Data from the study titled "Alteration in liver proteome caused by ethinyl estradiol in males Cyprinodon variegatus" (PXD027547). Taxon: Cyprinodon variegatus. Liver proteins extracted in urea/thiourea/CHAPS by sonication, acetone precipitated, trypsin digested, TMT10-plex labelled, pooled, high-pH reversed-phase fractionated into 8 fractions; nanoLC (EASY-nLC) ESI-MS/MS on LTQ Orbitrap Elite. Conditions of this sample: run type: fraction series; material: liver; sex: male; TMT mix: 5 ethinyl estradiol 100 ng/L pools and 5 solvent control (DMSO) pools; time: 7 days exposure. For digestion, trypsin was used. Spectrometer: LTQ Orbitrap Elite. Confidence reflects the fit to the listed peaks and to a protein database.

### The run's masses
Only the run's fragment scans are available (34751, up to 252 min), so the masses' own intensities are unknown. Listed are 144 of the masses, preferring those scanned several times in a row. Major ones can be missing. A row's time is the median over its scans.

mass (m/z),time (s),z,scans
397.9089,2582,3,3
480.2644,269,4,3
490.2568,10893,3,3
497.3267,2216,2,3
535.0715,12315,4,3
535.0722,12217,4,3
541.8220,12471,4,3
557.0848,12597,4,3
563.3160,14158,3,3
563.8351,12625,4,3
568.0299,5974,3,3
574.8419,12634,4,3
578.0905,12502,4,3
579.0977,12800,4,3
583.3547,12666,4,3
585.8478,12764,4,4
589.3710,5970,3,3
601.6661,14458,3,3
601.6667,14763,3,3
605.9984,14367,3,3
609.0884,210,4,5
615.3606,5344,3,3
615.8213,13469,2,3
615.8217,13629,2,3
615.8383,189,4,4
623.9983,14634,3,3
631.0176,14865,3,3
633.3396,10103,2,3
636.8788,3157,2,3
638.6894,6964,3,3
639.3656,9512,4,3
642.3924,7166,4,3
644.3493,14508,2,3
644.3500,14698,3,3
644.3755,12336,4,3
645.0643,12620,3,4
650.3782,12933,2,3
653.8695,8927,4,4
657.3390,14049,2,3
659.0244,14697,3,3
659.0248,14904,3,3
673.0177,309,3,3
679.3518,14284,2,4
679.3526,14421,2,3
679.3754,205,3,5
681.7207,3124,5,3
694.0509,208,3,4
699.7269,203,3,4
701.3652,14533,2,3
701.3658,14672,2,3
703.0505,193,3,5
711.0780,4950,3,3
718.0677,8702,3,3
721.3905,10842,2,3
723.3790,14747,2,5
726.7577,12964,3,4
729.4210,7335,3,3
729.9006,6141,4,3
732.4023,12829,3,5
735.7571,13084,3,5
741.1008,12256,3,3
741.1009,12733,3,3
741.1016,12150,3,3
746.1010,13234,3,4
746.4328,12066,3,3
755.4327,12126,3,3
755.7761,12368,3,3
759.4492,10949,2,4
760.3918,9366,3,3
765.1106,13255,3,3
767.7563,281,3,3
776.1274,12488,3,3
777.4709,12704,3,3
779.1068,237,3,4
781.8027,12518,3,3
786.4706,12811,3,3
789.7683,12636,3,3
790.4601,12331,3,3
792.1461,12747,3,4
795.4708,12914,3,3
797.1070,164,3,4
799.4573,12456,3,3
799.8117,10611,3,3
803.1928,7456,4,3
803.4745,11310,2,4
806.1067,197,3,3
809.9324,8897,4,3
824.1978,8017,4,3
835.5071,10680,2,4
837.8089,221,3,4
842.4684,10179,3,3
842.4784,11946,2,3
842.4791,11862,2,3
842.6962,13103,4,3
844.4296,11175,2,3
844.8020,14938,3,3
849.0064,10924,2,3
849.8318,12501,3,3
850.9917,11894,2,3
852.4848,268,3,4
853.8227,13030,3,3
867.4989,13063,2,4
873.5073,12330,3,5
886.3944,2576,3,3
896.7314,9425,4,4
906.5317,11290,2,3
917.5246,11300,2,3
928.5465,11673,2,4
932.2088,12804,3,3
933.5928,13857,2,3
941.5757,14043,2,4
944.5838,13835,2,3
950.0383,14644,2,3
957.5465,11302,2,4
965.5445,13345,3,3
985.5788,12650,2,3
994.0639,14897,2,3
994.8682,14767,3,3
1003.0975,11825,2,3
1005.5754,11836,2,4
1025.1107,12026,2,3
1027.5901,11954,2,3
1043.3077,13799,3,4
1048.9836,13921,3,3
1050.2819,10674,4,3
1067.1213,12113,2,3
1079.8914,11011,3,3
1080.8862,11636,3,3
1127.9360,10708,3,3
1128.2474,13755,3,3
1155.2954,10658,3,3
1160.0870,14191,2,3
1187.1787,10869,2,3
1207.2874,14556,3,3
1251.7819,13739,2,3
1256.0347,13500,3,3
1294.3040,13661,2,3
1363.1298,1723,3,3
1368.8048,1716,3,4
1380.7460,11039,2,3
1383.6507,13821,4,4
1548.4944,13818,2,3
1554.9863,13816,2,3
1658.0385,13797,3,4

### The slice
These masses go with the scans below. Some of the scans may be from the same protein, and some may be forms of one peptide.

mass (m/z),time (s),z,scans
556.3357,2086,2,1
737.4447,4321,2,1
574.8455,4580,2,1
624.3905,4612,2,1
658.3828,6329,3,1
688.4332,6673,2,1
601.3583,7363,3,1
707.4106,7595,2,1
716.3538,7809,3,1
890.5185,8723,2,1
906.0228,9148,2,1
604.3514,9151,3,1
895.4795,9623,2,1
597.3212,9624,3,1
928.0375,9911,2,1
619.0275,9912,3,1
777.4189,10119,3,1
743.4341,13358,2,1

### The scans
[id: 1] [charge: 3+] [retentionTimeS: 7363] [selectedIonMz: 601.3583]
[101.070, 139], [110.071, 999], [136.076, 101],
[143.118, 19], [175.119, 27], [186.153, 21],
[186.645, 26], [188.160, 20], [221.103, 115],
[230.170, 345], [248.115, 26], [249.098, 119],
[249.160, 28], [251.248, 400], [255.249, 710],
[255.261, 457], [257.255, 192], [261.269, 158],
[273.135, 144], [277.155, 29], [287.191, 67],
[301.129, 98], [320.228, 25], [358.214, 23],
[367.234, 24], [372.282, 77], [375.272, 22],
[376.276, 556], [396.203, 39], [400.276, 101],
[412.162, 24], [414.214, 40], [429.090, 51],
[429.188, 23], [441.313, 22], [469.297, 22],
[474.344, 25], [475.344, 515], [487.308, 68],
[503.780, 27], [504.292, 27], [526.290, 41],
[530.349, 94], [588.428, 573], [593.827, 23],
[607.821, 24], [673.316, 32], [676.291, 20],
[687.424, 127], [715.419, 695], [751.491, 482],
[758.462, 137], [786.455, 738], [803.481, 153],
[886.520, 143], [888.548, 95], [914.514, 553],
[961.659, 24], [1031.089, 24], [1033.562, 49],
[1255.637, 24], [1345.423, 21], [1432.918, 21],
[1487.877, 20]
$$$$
Proposed peptide: (tmt)-GISDLAQHYLVK(tmt) - very high, 99%
Source protein: T-complex protein 1 subunit gamma (A0A3Q2DJW8)
Fragment assignments:
101.07,imm(Q)
110.07,imm(H)
136.08,imm(Y)
230.17,intact tag
249.16,int YL-CO
273.14,int HY-CO
277.16,int YL
287.19,b1
301.13,int HY
372.28,a2
376.28,y1
400.28,b2
414.21,int HYL
429.19,int QHY
469.30,b3-H2O
475.34,y2
487.31,b3
526.29,b8++
588.43,y3
607.82,b9++
687.42,a5
715.42,b5
751.49,y4
758.46,a6
786.46,b6
886.52,a7
888.55,y5
914.51,b7
1033.56,b8-H2O

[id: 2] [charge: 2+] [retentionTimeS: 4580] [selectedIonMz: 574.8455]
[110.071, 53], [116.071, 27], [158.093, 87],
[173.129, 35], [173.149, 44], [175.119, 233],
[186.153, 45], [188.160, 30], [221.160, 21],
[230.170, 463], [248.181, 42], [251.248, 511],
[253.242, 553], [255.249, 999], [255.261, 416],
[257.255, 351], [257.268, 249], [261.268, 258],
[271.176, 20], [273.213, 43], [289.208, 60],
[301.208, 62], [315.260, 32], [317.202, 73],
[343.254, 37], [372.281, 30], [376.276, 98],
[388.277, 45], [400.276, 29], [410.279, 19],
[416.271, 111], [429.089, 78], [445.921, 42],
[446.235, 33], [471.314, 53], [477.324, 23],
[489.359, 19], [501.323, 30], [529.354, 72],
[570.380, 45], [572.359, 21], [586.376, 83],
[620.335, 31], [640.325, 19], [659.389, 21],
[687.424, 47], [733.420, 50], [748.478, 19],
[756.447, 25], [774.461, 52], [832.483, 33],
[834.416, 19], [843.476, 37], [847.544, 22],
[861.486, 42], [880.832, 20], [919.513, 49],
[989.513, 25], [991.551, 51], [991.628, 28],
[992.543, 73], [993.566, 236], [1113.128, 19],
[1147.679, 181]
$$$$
Proposed peptide: (tmt)-SVIGTSSLR - very high, 99%
Source protein: hydroxymethylbilane synthase (A0A3Q2DNB4)
Fragment assignments:
158.09,y1-NH3
175.12,y1
230.17,intact tag
271.18,y2-NH3
289.21,a1
317.20,b1
388.28,a2
416.27,b2
529.35,b3
586.38,b4
620.34,y6
687.42,b5
733.42,y7
756.45,b6-H2O
774.46,b6
832.48,y8
843.48,b7-H2O
861.49,b7
Probable second peptide in the scan: (tmt)-AVTASIK(tmt) (2+, m/z 574.38): y1 376.28, b2 400.28, y2 489.36, b3 501.32, b4 572.36, b5 659.39, y5 748.48, y6 847.54

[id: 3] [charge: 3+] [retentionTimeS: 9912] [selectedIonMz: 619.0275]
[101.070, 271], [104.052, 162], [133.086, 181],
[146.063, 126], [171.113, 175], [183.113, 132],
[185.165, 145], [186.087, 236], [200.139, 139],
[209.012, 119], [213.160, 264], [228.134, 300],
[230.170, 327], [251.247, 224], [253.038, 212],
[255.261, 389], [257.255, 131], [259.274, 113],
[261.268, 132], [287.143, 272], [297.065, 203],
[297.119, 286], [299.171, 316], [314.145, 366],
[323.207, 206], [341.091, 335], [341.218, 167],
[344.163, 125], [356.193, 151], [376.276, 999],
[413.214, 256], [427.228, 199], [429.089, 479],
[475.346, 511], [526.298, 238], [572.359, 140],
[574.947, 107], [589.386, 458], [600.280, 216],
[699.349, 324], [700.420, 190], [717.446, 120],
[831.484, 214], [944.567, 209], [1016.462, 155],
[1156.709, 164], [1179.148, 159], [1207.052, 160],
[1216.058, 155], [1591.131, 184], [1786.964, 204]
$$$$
Proposed peptide: (ac)-MIGQQVLVLNQNVK(tmt) - very high, 99%
Source protein: T-complex protein 1 subunit gamma (A0A3Q2DJW8)
Fragment assignments:
101.07,imm(Q)
104.05,imm(M)
146.06,a1
230.17,intact tag
287.14,b2
299.17,int IGQ
314.15,int GQQ
341.22,int QVL
344.16,b3
356.19,int QQV
376.28,y1
413.21,int GQQV
427.23,int IGQQ
475.35,y2
572.36,y3-NH3
589.39,y3
600.28,b5
699.35,b6
700.42,y4-NH3
717.45,y4
831.48,y5
944.57,y6

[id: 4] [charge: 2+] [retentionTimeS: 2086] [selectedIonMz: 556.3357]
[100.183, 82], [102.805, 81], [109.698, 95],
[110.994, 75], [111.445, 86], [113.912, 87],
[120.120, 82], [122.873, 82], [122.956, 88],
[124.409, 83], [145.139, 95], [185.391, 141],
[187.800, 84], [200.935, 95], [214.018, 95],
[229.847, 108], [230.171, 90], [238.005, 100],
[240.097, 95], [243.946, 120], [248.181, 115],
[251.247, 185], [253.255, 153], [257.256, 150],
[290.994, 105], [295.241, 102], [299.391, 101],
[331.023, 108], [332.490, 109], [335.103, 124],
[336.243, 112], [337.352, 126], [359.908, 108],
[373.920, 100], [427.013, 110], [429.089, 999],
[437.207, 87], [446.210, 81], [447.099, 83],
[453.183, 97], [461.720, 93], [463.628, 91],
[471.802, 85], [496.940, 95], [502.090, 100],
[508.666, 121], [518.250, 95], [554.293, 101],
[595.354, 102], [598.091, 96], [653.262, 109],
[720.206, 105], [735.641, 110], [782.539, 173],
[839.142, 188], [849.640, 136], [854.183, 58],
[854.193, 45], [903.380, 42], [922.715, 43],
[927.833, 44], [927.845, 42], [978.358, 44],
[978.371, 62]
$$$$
Proposed peptide: no reliable match

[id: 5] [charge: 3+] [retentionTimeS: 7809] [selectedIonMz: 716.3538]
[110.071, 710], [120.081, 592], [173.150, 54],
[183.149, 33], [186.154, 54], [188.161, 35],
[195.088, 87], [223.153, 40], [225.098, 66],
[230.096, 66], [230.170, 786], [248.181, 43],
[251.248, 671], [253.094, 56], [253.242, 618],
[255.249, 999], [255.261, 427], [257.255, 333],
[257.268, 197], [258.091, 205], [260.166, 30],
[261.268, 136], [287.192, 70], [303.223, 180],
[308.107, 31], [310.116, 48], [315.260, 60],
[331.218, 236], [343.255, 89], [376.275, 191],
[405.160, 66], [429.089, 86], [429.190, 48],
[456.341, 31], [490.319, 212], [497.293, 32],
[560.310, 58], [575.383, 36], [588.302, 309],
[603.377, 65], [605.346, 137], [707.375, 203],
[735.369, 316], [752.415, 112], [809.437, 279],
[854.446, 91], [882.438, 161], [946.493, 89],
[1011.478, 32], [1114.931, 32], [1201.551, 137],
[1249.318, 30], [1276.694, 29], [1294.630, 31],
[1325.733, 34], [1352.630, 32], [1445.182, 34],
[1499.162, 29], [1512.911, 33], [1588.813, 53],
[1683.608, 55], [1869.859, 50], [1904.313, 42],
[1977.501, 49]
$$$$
Proposed peptide: (tmt)-TPC(cam)FFFGDHGFDNK(tmt) - very high, 99%
Source protein: Ectonucleotide pyrophosphatase/phosphodiesterase 2 (ENPP2, A0A3Q2C9W6)
Fragment assignments:
110.07,imm(H)
120.08,imm(F)
230.17,intact tag
303.22,a1
310.12,int GDH
331.22,b1
376.28,y1
405.16,int PC(cam)F
490.32,y2
560.31,a3
588.30,b3
605.35,y3
707.38,a4
735.37,b4
752.42,y4
809.44,y5
854.45,a5
882.44,b5
946.49,y6
1201.55,b8

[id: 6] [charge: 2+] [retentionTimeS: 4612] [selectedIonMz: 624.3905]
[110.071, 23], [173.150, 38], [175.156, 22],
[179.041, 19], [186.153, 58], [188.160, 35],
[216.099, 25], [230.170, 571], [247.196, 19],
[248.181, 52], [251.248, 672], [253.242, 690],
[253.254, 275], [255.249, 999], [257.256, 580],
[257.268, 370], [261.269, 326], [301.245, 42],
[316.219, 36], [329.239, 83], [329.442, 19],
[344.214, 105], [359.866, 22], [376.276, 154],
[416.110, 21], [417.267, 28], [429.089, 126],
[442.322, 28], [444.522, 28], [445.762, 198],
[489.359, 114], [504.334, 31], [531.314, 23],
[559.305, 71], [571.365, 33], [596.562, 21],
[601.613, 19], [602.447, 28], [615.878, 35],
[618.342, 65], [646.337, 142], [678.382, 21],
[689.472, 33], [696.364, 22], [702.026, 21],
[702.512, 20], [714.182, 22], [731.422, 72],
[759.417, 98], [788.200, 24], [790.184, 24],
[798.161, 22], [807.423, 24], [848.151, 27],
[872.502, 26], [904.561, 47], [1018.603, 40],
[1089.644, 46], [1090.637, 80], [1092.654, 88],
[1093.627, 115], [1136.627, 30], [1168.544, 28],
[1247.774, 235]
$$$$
Proposed peptide: (tmt)-NTNSILK(tmt) - low, 60%
Source protein: Dehydrogenase/reductase 13 (A0A3Q2C8U6), if the peptide is right
Fragment assignments:
230.17,intact tag
316.22,a1
344.21,b1
376.28,y1
417.27,a2
489.36,y2
531.31,a3
559.31,b3
602.45,y3
615.88,precursor-NH3++
618.34,a4
646.34,b4
689.47,y4
731.42,a5
759.42,b5
872.50,b6
904.56,y6
1247.77,precursor

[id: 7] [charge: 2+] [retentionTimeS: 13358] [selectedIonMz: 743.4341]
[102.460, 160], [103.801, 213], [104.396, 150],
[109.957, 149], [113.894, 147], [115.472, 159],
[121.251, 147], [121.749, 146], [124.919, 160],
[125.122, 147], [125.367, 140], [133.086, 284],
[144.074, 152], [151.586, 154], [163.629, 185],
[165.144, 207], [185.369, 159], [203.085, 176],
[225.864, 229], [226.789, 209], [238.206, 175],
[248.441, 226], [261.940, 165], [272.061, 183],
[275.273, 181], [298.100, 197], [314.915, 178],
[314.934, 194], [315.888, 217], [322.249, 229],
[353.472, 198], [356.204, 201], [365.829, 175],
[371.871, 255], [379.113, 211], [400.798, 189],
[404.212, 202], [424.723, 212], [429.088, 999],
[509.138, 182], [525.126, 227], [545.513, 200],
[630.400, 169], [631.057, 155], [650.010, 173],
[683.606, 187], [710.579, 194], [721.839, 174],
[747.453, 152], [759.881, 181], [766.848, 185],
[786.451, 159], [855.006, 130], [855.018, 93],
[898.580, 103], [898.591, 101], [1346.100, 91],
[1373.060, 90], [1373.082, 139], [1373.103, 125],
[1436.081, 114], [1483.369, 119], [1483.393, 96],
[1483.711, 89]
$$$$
Proposed peptide: not identified

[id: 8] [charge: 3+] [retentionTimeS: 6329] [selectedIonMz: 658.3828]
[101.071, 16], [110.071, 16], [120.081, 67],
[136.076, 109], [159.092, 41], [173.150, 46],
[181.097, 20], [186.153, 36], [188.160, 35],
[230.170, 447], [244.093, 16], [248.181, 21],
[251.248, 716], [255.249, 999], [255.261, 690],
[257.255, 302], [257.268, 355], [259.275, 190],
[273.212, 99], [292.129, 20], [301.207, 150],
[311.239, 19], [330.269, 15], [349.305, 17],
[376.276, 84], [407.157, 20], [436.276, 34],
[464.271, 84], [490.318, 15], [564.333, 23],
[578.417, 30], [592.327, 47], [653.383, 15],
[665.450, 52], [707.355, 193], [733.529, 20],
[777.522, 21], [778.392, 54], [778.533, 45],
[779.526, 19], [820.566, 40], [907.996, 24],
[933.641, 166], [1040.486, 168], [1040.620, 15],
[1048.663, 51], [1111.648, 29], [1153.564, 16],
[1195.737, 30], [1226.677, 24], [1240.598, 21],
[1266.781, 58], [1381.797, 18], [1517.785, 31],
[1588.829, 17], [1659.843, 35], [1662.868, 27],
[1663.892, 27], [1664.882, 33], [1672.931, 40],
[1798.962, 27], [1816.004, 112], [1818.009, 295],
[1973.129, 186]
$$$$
Proposed peptide: (tmt)-AYQDAFDISK(tmt)K(tmt) - very high, 99%
Source protein: Tyrosine 3-monooxygenase/tryptophan 5-monooxygenase activation protein beta (A0A3Q2DUI8)
Fragment assignments:
101.07,imm(Q)
120.08,imm(F)
136.08,imm(Y)
230.17,intact tag
273.21,a1
301.21,b1
376.28,y1
407.16,int YQD
436.28,a2
464.27,b2
564.33,a3
592.33,b3
707.36,b4
733.53,y2
778.39,b5
820.57,y3
933.64,y4
1040.49,b7
1048.66,y5
1153.56,b8
1195.74,y6
1240.60,b9
1266.78,y7
1381.80,y8
1672.93,y10
1973.13,precursor

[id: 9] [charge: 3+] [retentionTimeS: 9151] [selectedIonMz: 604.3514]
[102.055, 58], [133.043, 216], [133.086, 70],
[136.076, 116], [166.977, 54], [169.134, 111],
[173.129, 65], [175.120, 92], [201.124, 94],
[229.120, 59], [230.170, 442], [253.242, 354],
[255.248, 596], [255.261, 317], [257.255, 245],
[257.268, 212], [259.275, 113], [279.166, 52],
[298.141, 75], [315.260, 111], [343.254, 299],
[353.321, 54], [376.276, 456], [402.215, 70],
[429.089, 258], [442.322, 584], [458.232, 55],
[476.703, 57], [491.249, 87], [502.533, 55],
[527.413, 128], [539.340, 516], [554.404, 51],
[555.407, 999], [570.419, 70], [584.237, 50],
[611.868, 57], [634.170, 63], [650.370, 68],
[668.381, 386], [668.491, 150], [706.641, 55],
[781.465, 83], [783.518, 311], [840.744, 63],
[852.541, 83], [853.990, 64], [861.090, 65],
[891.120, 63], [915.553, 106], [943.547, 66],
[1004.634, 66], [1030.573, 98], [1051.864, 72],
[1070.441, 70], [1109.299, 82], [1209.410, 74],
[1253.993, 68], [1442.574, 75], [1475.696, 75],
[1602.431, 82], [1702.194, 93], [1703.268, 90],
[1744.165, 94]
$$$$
Proposed peptide: (tmt)-IVLLDC(cam)SLEYK(tmt) - very high, 99%
Source protein: T-complex protein 1 subunit gamma (A0A3Q2DJW8)
Fragment assignments:
102.06,imm(E)
133.04,imm(C(cam))
136.08,imm(Y)
173.13,int SL-CO
201.12,int SL
229.12,int LD
230.17,intact tag
315.26,a1
343.25,b1
376.28,y1
442.32,b2
527.41,a3
539.34,y2
555.41,b3
650.37,y3-H2O
668.38,y3
668.49,b4
781.47,y4
783.52,b5
915.55,a6
943.55,b6
1030.57,b7

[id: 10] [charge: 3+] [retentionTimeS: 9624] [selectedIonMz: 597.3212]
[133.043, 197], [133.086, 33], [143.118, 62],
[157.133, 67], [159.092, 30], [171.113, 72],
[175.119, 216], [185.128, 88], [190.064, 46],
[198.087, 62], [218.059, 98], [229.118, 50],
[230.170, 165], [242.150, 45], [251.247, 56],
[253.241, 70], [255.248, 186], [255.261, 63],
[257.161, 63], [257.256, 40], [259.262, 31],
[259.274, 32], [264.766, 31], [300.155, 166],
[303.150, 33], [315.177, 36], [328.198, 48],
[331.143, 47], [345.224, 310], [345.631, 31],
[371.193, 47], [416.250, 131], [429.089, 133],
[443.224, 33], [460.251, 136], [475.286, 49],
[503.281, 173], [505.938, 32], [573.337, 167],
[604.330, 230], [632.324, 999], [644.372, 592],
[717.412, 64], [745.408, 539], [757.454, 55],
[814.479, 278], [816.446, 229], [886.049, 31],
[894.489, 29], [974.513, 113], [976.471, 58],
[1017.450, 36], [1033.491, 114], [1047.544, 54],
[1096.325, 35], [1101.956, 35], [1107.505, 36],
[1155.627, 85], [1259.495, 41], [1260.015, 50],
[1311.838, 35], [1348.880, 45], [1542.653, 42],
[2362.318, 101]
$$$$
Proposed peptide: (tmt)-WSELAC(cam)GIALDAVR - very high, 99%
Source protein: T-complex protein 1 subunit gamma (A0A3Q2DJW8)
Fragment assignments:
133.04,imm(C(cam))
143.12,int GI-CO
157.13,int LA-CO
159.09,imm(W)
171.11,int GI
175.12,y1
185.13,int LA
190.06,int C(cam)G-CO
218.06,int C(cam)G
229.12,int LD
230.17,intact tag
242.15,int GIA
257.16,y2-NH3
300.16,int ALD
328.20,y3-NH3
331.14,int C(cam)GI
345.22,y3
371.19,int ALDA
416.25,b1
443.22,y4-NH3
460.25,y4
475.29,a2
503.28,b2
573.34,y5
604.33,a3
632.32,b3
644.37,y6
717.41,a4
745.41,b4
757.45,y7
814.48,y8
816.45,b5
974.51,y9
976.47,b6
1033.49,b7

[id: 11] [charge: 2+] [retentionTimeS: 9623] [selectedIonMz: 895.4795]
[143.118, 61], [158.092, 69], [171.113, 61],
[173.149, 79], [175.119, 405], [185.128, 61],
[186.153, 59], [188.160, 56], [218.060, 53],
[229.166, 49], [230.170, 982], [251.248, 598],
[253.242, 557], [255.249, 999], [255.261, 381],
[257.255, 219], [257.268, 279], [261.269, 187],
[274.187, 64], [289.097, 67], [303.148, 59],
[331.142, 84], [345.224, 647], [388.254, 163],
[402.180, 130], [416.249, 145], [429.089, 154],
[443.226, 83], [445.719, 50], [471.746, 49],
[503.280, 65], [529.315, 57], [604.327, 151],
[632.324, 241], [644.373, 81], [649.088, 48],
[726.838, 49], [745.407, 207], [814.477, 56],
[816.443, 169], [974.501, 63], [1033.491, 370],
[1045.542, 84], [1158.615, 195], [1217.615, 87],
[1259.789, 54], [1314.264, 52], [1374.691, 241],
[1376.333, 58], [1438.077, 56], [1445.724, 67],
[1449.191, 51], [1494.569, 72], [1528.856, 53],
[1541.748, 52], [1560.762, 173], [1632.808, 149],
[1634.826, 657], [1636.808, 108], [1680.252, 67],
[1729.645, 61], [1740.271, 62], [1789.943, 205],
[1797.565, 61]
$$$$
The same neutral mass as scan 10, in a different charge state and at about the same time. Shared peaks include scan 10's b4, b5, b7, y1, y3, y6, y8 and y9.
Proposed peptide: (tmt)-WSELAC(cam)GIALDAVR - very high, 99%
Source protein: T-complex protein 1 subunit gamma (A0A3Q2DJW8)
Fragment assignments:
158.09,y1-NH3
175.12,y1
230.17,intact tag
274.19,y2
289.10,int AC(cam)G
331.14,int C(cam)GI
345.22,y3
388.25,a1
402.18,int LAC(cam)G
416.25,b1
443.23,y4-NH3
503.28,b2
604.33,a3
632.32,b3
644.37,y6
745.41,b4
814.48,y8
816.44,b5
974.50,y9
1033.49,b7
1045.54,y10
1158.62,y11
1217.62,b9
1374.69,y13
1445.72,b11
1789.94,precursor

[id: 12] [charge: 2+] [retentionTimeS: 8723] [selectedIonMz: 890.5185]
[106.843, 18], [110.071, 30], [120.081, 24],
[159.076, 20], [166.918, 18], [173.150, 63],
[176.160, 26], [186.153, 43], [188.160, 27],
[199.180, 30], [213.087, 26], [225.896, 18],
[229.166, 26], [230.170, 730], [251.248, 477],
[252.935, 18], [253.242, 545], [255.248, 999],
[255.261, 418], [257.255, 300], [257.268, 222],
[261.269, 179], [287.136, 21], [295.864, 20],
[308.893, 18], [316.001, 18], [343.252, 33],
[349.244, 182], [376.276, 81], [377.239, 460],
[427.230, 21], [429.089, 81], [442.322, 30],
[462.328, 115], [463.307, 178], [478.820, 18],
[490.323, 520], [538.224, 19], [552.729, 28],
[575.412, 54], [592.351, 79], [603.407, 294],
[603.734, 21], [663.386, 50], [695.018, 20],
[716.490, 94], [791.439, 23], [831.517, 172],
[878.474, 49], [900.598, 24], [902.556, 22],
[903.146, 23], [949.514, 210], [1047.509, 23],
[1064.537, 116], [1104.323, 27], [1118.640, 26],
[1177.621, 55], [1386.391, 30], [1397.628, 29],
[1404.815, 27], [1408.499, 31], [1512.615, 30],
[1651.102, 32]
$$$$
Proposed peptide: (tmt)-FLILN(deam)ASQAESK(tmt) - very high, 99%
Source protein: Tyrosine 3-monooxygenase/tryptophan 5-monooxygenase activation protein beta (A0A3Q2DUI8)
Fragment assignments:
120.08,imm(F)
230.17,intact tag
287.14,int ASQ
349.24,a1
376.28,y1
377.24,b1
462.33,a2
463.31,y2
490.32,b2
575.41,a3
592.35,y3
603.41,b3
663.39,y4
716.49,b4
791.44,y5
831.52,b5
878.47,y6
902.56,b6
949.51,y7
1047.51,y8-NH3
1064.54,y8
1177.62,y9

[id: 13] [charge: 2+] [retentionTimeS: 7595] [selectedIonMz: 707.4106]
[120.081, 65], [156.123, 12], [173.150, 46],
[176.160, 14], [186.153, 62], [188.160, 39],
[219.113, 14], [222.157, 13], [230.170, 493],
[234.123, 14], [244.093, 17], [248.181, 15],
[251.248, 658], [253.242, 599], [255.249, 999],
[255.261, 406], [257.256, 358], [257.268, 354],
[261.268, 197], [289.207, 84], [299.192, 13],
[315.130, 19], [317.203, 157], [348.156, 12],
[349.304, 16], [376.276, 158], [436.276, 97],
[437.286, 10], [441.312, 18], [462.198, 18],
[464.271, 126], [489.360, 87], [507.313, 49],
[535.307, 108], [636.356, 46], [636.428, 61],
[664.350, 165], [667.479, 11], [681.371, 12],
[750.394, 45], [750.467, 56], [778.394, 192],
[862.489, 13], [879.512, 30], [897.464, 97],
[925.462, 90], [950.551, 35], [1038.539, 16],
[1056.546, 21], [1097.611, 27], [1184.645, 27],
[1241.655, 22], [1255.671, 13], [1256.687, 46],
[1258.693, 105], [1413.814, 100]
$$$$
Proposed peptide: (tmt)-SFAENFLK(tmt) - very high, 99%
Source protein: Dehydrogenase/reductase 13 (A0A3Q2C8U6)
Fragment assignments:
120.08,imm(F)
230.17,intact tag
289.21,a1
315.13,int AEN
317.20,b1
348.16,int FAE
376.28,y1
436.28,a2
462.20,int FAEN
464.27,b2
489.36,y2
507.31,a3
535.31,b3
636.36,a4
636.43,y3
664.35,b4
750.39,a5
750.47,y4
778.39,b5
862.49,y5-NH3
879.51,y5
897.46,a6
925.46,b6
950.55,y6
1038.54,b7
1097.61,y7
1413.81,precursor

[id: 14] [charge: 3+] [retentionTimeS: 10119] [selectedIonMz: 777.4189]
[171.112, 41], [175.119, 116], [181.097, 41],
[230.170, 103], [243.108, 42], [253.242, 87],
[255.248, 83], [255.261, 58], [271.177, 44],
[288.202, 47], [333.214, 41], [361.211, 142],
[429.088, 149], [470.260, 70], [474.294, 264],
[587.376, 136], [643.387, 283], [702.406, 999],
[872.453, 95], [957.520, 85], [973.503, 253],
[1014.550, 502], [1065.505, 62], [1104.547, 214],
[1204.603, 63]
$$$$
Proposed peptide: (tmt)-MLLDPTGGIVMTNDGNAILR - very high, 99%
Source protein: T-complex protein 1 subunit gamma (A0A3Q2DJW8)
Fragment assignments:
171.11,int GI
175.12,y1
230.17,intact tag
243.11,int GNA
271.18,y2-NH3
288.20,y2
333.21,a1
361.21,b1
474.29,b2
587.38,b3
643.39,y6
702.41,b4
872.45,y8
957.52,b7
973.50,y9
1014.55,b8
1104.55,y10

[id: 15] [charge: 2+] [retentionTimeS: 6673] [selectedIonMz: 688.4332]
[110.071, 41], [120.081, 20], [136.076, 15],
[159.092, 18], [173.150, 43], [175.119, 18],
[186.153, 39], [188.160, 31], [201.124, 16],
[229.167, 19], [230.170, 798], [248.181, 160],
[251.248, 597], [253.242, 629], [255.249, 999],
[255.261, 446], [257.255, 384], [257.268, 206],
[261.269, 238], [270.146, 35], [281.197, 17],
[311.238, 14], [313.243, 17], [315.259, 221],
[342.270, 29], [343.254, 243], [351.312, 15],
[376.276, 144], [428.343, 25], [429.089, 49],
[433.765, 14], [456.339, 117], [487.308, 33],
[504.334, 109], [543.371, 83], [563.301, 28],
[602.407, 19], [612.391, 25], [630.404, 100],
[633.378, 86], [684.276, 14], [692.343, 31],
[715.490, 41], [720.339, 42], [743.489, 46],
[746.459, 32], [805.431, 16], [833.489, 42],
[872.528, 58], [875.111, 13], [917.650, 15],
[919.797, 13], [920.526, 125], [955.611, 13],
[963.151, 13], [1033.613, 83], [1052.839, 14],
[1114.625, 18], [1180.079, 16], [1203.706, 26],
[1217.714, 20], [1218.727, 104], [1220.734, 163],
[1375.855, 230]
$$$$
Proposed peptide: (tmt)-IISSLEQK(tmt) - very high, 99%
Source protein: a variant or close relative of Tyrosine 3-monooxygenase/tryptophan 5-monooxygenase activation protein beta (A0A3Q2DUI8)
Fragment assignments:
230.17,intact tag
315.26,a1
343.25,b1
376.28,y1
428.34,a2
456.34,b2
487.31,y2-NH3
504.33,y2
543.37,b3
602.41,a4
612.39,b4-H2O
630.40,b4
633.38,y3
715.49,a5
743.49,b5
746.46,y4
833.49,y5
872.53,b6
920.53,y6
1033.61,y7
1375.86,precursor

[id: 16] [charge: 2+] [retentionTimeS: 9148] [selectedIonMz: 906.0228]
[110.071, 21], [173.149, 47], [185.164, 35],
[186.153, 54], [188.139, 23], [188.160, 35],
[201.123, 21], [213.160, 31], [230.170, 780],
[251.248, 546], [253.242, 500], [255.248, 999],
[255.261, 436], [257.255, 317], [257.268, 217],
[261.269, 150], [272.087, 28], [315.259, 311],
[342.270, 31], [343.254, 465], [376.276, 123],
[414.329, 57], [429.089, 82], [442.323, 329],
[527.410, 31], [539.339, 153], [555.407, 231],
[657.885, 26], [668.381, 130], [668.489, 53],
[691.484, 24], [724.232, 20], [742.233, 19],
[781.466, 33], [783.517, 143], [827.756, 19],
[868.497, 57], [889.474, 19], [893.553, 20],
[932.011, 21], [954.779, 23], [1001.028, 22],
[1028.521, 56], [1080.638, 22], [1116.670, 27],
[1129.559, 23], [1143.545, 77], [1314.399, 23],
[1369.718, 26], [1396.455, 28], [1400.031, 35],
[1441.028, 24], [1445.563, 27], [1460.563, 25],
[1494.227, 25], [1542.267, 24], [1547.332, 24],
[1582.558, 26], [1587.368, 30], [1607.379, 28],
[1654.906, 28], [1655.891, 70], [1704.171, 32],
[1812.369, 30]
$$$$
Same neutral mass as scan 9, in a different charge state and at about the same time. Recurring here: that scan's b2, b3, b4, b5, y1, y2, y3 and y4.
Proposed peptide: (tmt)-IVLLDC(cam)SLEYK(tmt) - very high, 99%
Source protein: T-complex protein 1 subunit gamma (A0A3Q2DJW8)
Fragment assignments:
230.17,intact tag
315.26,a1
343.25,b1
376.28,y1
414.33,a2
442.32,b2
527.41,a3
539.34,y2
555.41,b3
668.38,y3
668.49,b4
781.47,y4
783.52,b5
868.50,y5
1028.52,y6
1143.55,y7
1369.72,y9

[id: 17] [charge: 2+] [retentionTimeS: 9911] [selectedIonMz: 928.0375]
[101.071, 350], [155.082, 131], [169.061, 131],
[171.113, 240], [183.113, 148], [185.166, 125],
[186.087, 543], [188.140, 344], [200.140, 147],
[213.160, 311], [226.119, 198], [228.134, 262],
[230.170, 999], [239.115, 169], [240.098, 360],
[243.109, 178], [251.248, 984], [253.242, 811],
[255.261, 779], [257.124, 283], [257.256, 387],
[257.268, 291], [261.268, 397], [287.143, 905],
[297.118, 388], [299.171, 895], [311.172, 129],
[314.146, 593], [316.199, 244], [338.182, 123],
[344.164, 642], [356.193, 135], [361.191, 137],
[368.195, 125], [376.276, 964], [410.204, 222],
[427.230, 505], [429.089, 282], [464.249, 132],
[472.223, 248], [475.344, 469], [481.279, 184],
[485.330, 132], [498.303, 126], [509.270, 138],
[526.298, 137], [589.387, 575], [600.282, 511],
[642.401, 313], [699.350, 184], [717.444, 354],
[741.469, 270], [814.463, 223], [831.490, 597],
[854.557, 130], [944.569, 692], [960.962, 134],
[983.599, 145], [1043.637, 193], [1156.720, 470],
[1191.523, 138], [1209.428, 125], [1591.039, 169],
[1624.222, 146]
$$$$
Same neutral mass as scan 3, at another charge and at about the same time. Shared peaks include that scan's b5, b6, y1, y2, y3, y4, y5 and y6.
Proposed peptide: (ac)-MIGQQVLVLNQNVK(tmt) - very high, 99%
Source protein: T-complex protein 1 subunit gamma (A0A3Q2DJW8)
Fragment assignments:
101.07,imm(Q)
230.17,intact tag
287.14,b2
299.17,int IGQ
314.15,int GQQ
344.16,b3
356.19,int QQV
376.28,y1
427.23,int IGQQ
472.22,b4
475.34,y2
589.39,y3
600.28,b5
699.35,b6
717.44,y4
814.46,y5-NH3
831.49,y5
944.57,y6
1043.64,y7
1156.72,y8

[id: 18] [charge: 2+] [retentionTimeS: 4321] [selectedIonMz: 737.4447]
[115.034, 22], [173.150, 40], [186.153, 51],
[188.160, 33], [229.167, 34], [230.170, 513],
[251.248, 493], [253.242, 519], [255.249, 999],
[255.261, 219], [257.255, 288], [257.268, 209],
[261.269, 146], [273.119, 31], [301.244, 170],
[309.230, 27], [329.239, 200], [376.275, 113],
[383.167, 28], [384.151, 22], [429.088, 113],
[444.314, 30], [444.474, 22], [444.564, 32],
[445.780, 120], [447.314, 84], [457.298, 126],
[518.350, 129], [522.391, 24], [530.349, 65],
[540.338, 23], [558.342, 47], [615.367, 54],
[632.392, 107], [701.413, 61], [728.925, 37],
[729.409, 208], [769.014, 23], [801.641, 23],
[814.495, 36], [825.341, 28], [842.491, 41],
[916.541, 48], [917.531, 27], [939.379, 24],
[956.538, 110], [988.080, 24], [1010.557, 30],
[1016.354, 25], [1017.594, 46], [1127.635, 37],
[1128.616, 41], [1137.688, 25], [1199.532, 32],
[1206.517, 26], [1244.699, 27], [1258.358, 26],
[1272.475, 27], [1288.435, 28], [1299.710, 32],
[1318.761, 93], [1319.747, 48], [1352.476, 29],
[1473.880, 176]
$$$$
Proposed peptide: (tmt)-VQTGNINAAK(tmt) - very high, 99%
Source protein: T-complex protein 1 subunit gamma (A0A3Q2DJW8)
Fragment assignments:
230.17,intact tag
273.12,int TGN
301.24,a1
329.24,b1
376.28,y1
447.31,y2
457.30,b2
518.35,y3
530.35,a3
540.34,b3-H2O
558.34,b3
615.37,b4
632.39,y4
701.41,a5
728.93,precursor-NH3++
729.41,b5
814.50,a6
842.49,b6
916.54,y7
956.54,b7
1017.59,y8
1127.64,y9-H2O
1128.62,y9-NH3
1473.88,precursor

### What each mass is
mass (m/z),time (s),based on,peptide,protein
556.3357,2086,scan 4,unassigned,-
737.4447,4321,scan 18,(tmt)-VQTGNINAAK(tmt),T-complex protein 1 subunit gamma (A0A3Q2DJW8)
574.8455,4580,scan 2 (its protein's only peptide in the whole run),(tmt)-SVIGTSSLR,hydroxymethylbilane synthase (A0A3Q2DNB4) (rests on one peptide)
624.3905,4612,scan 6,(tmt)-NTNSILK(tmt) (uncertain),"Dehydrogenase/reductase 13 (A0A3Q2C8U6), if the peptide is right"
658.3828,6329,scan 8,(tmt)-AYQDAFDISK(tmt)K(tmt),Tyrosine 3-monooxygenase/tryptophan 5-monooxygenase activation protein beta (A0A3Q2DUI8)
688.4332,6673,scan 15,(tmt)-IISSLEQK(tmt),a variant or close relative of Tyrosine 3-monooxygenase/tryptophan 5-monooxygenase activation protein beta (A0A3Q2DUI8)
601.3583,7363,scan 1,(tmt)-GISDLAQHYLVK(tmt),T-complex protein 1 subunit gamma (A0A3Q2DJW8)
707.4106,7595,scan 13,(tmt)-SFAENFLK(tmt),Dehydrogenase/reductase 13 (A0A3Q2C8U6)
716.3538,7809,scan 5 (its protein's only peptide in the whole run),(tmt)-TPC(cam)FFFGDHGFDNK(tmt),ENPP2 (rests on one peptide)
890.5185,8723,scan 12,(tmt)-FLILN(deam)ASQAESK(tmt),Tyrosine 3-monooxygenase/tryptophan 5-monooxygenase activation protein beta (A0A3Q2DUI8)
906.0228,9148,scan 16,(tmt)-IVLLDC(cam)SLEYK(tmt),T-complex protein 1 subunit gamma (A0A3Q2DJW8)
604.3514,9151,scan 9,(tmt)-IVLLDC(cam)SLEYK(tmt),T-complex protein 1 subunit gamma (A0A3Q2DJW8)
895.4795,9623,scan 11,(tmt)-WSELAC(cam)GIALDAVR,T-complex protein 1 subunit gamma (A0A3Q2DJW8)
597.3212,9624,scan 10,(tmt)-WSELAC(cam)GIALDAVR,T-complex protein 1 subunit gamma (A0A3Q2DJW8)
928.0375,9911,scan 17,(ac)-MIGQQVLVLNQNVK(tmt),T-complex protein 1 subunit gamma (A0A3Q2DJW8)
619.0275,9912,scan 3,(ac)-MIGQQVLVLNQNVK(tmt),T-complex protein 1 subunit gamma (A0A3Q2DJW8)
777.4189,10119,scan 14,(tmt)-MLLDPTGGIVMTNDGNAILR,T-complex protein 1 subunit gamma (A0A3Q2DJW8)
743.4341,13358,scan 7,unassigned,-

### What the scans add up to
- Scans 1, 3, 9, 10, 11, 14, 16, 17 and 18: 6 peptides of T-complex protein 1 subunit gamma (A0A3Q2DJW8). These scans cover residues 1-14, 21-30, 48-67, 167-180, 237-247 and 294-305 of its 540 residues.
- Scans 8, 12 and 15: 3 peptides of Tyrosine 3-monooxygenase/tryptophan 5-monooxygenase activation protein beta (A0A3Q2DUI8) or of its close relatives.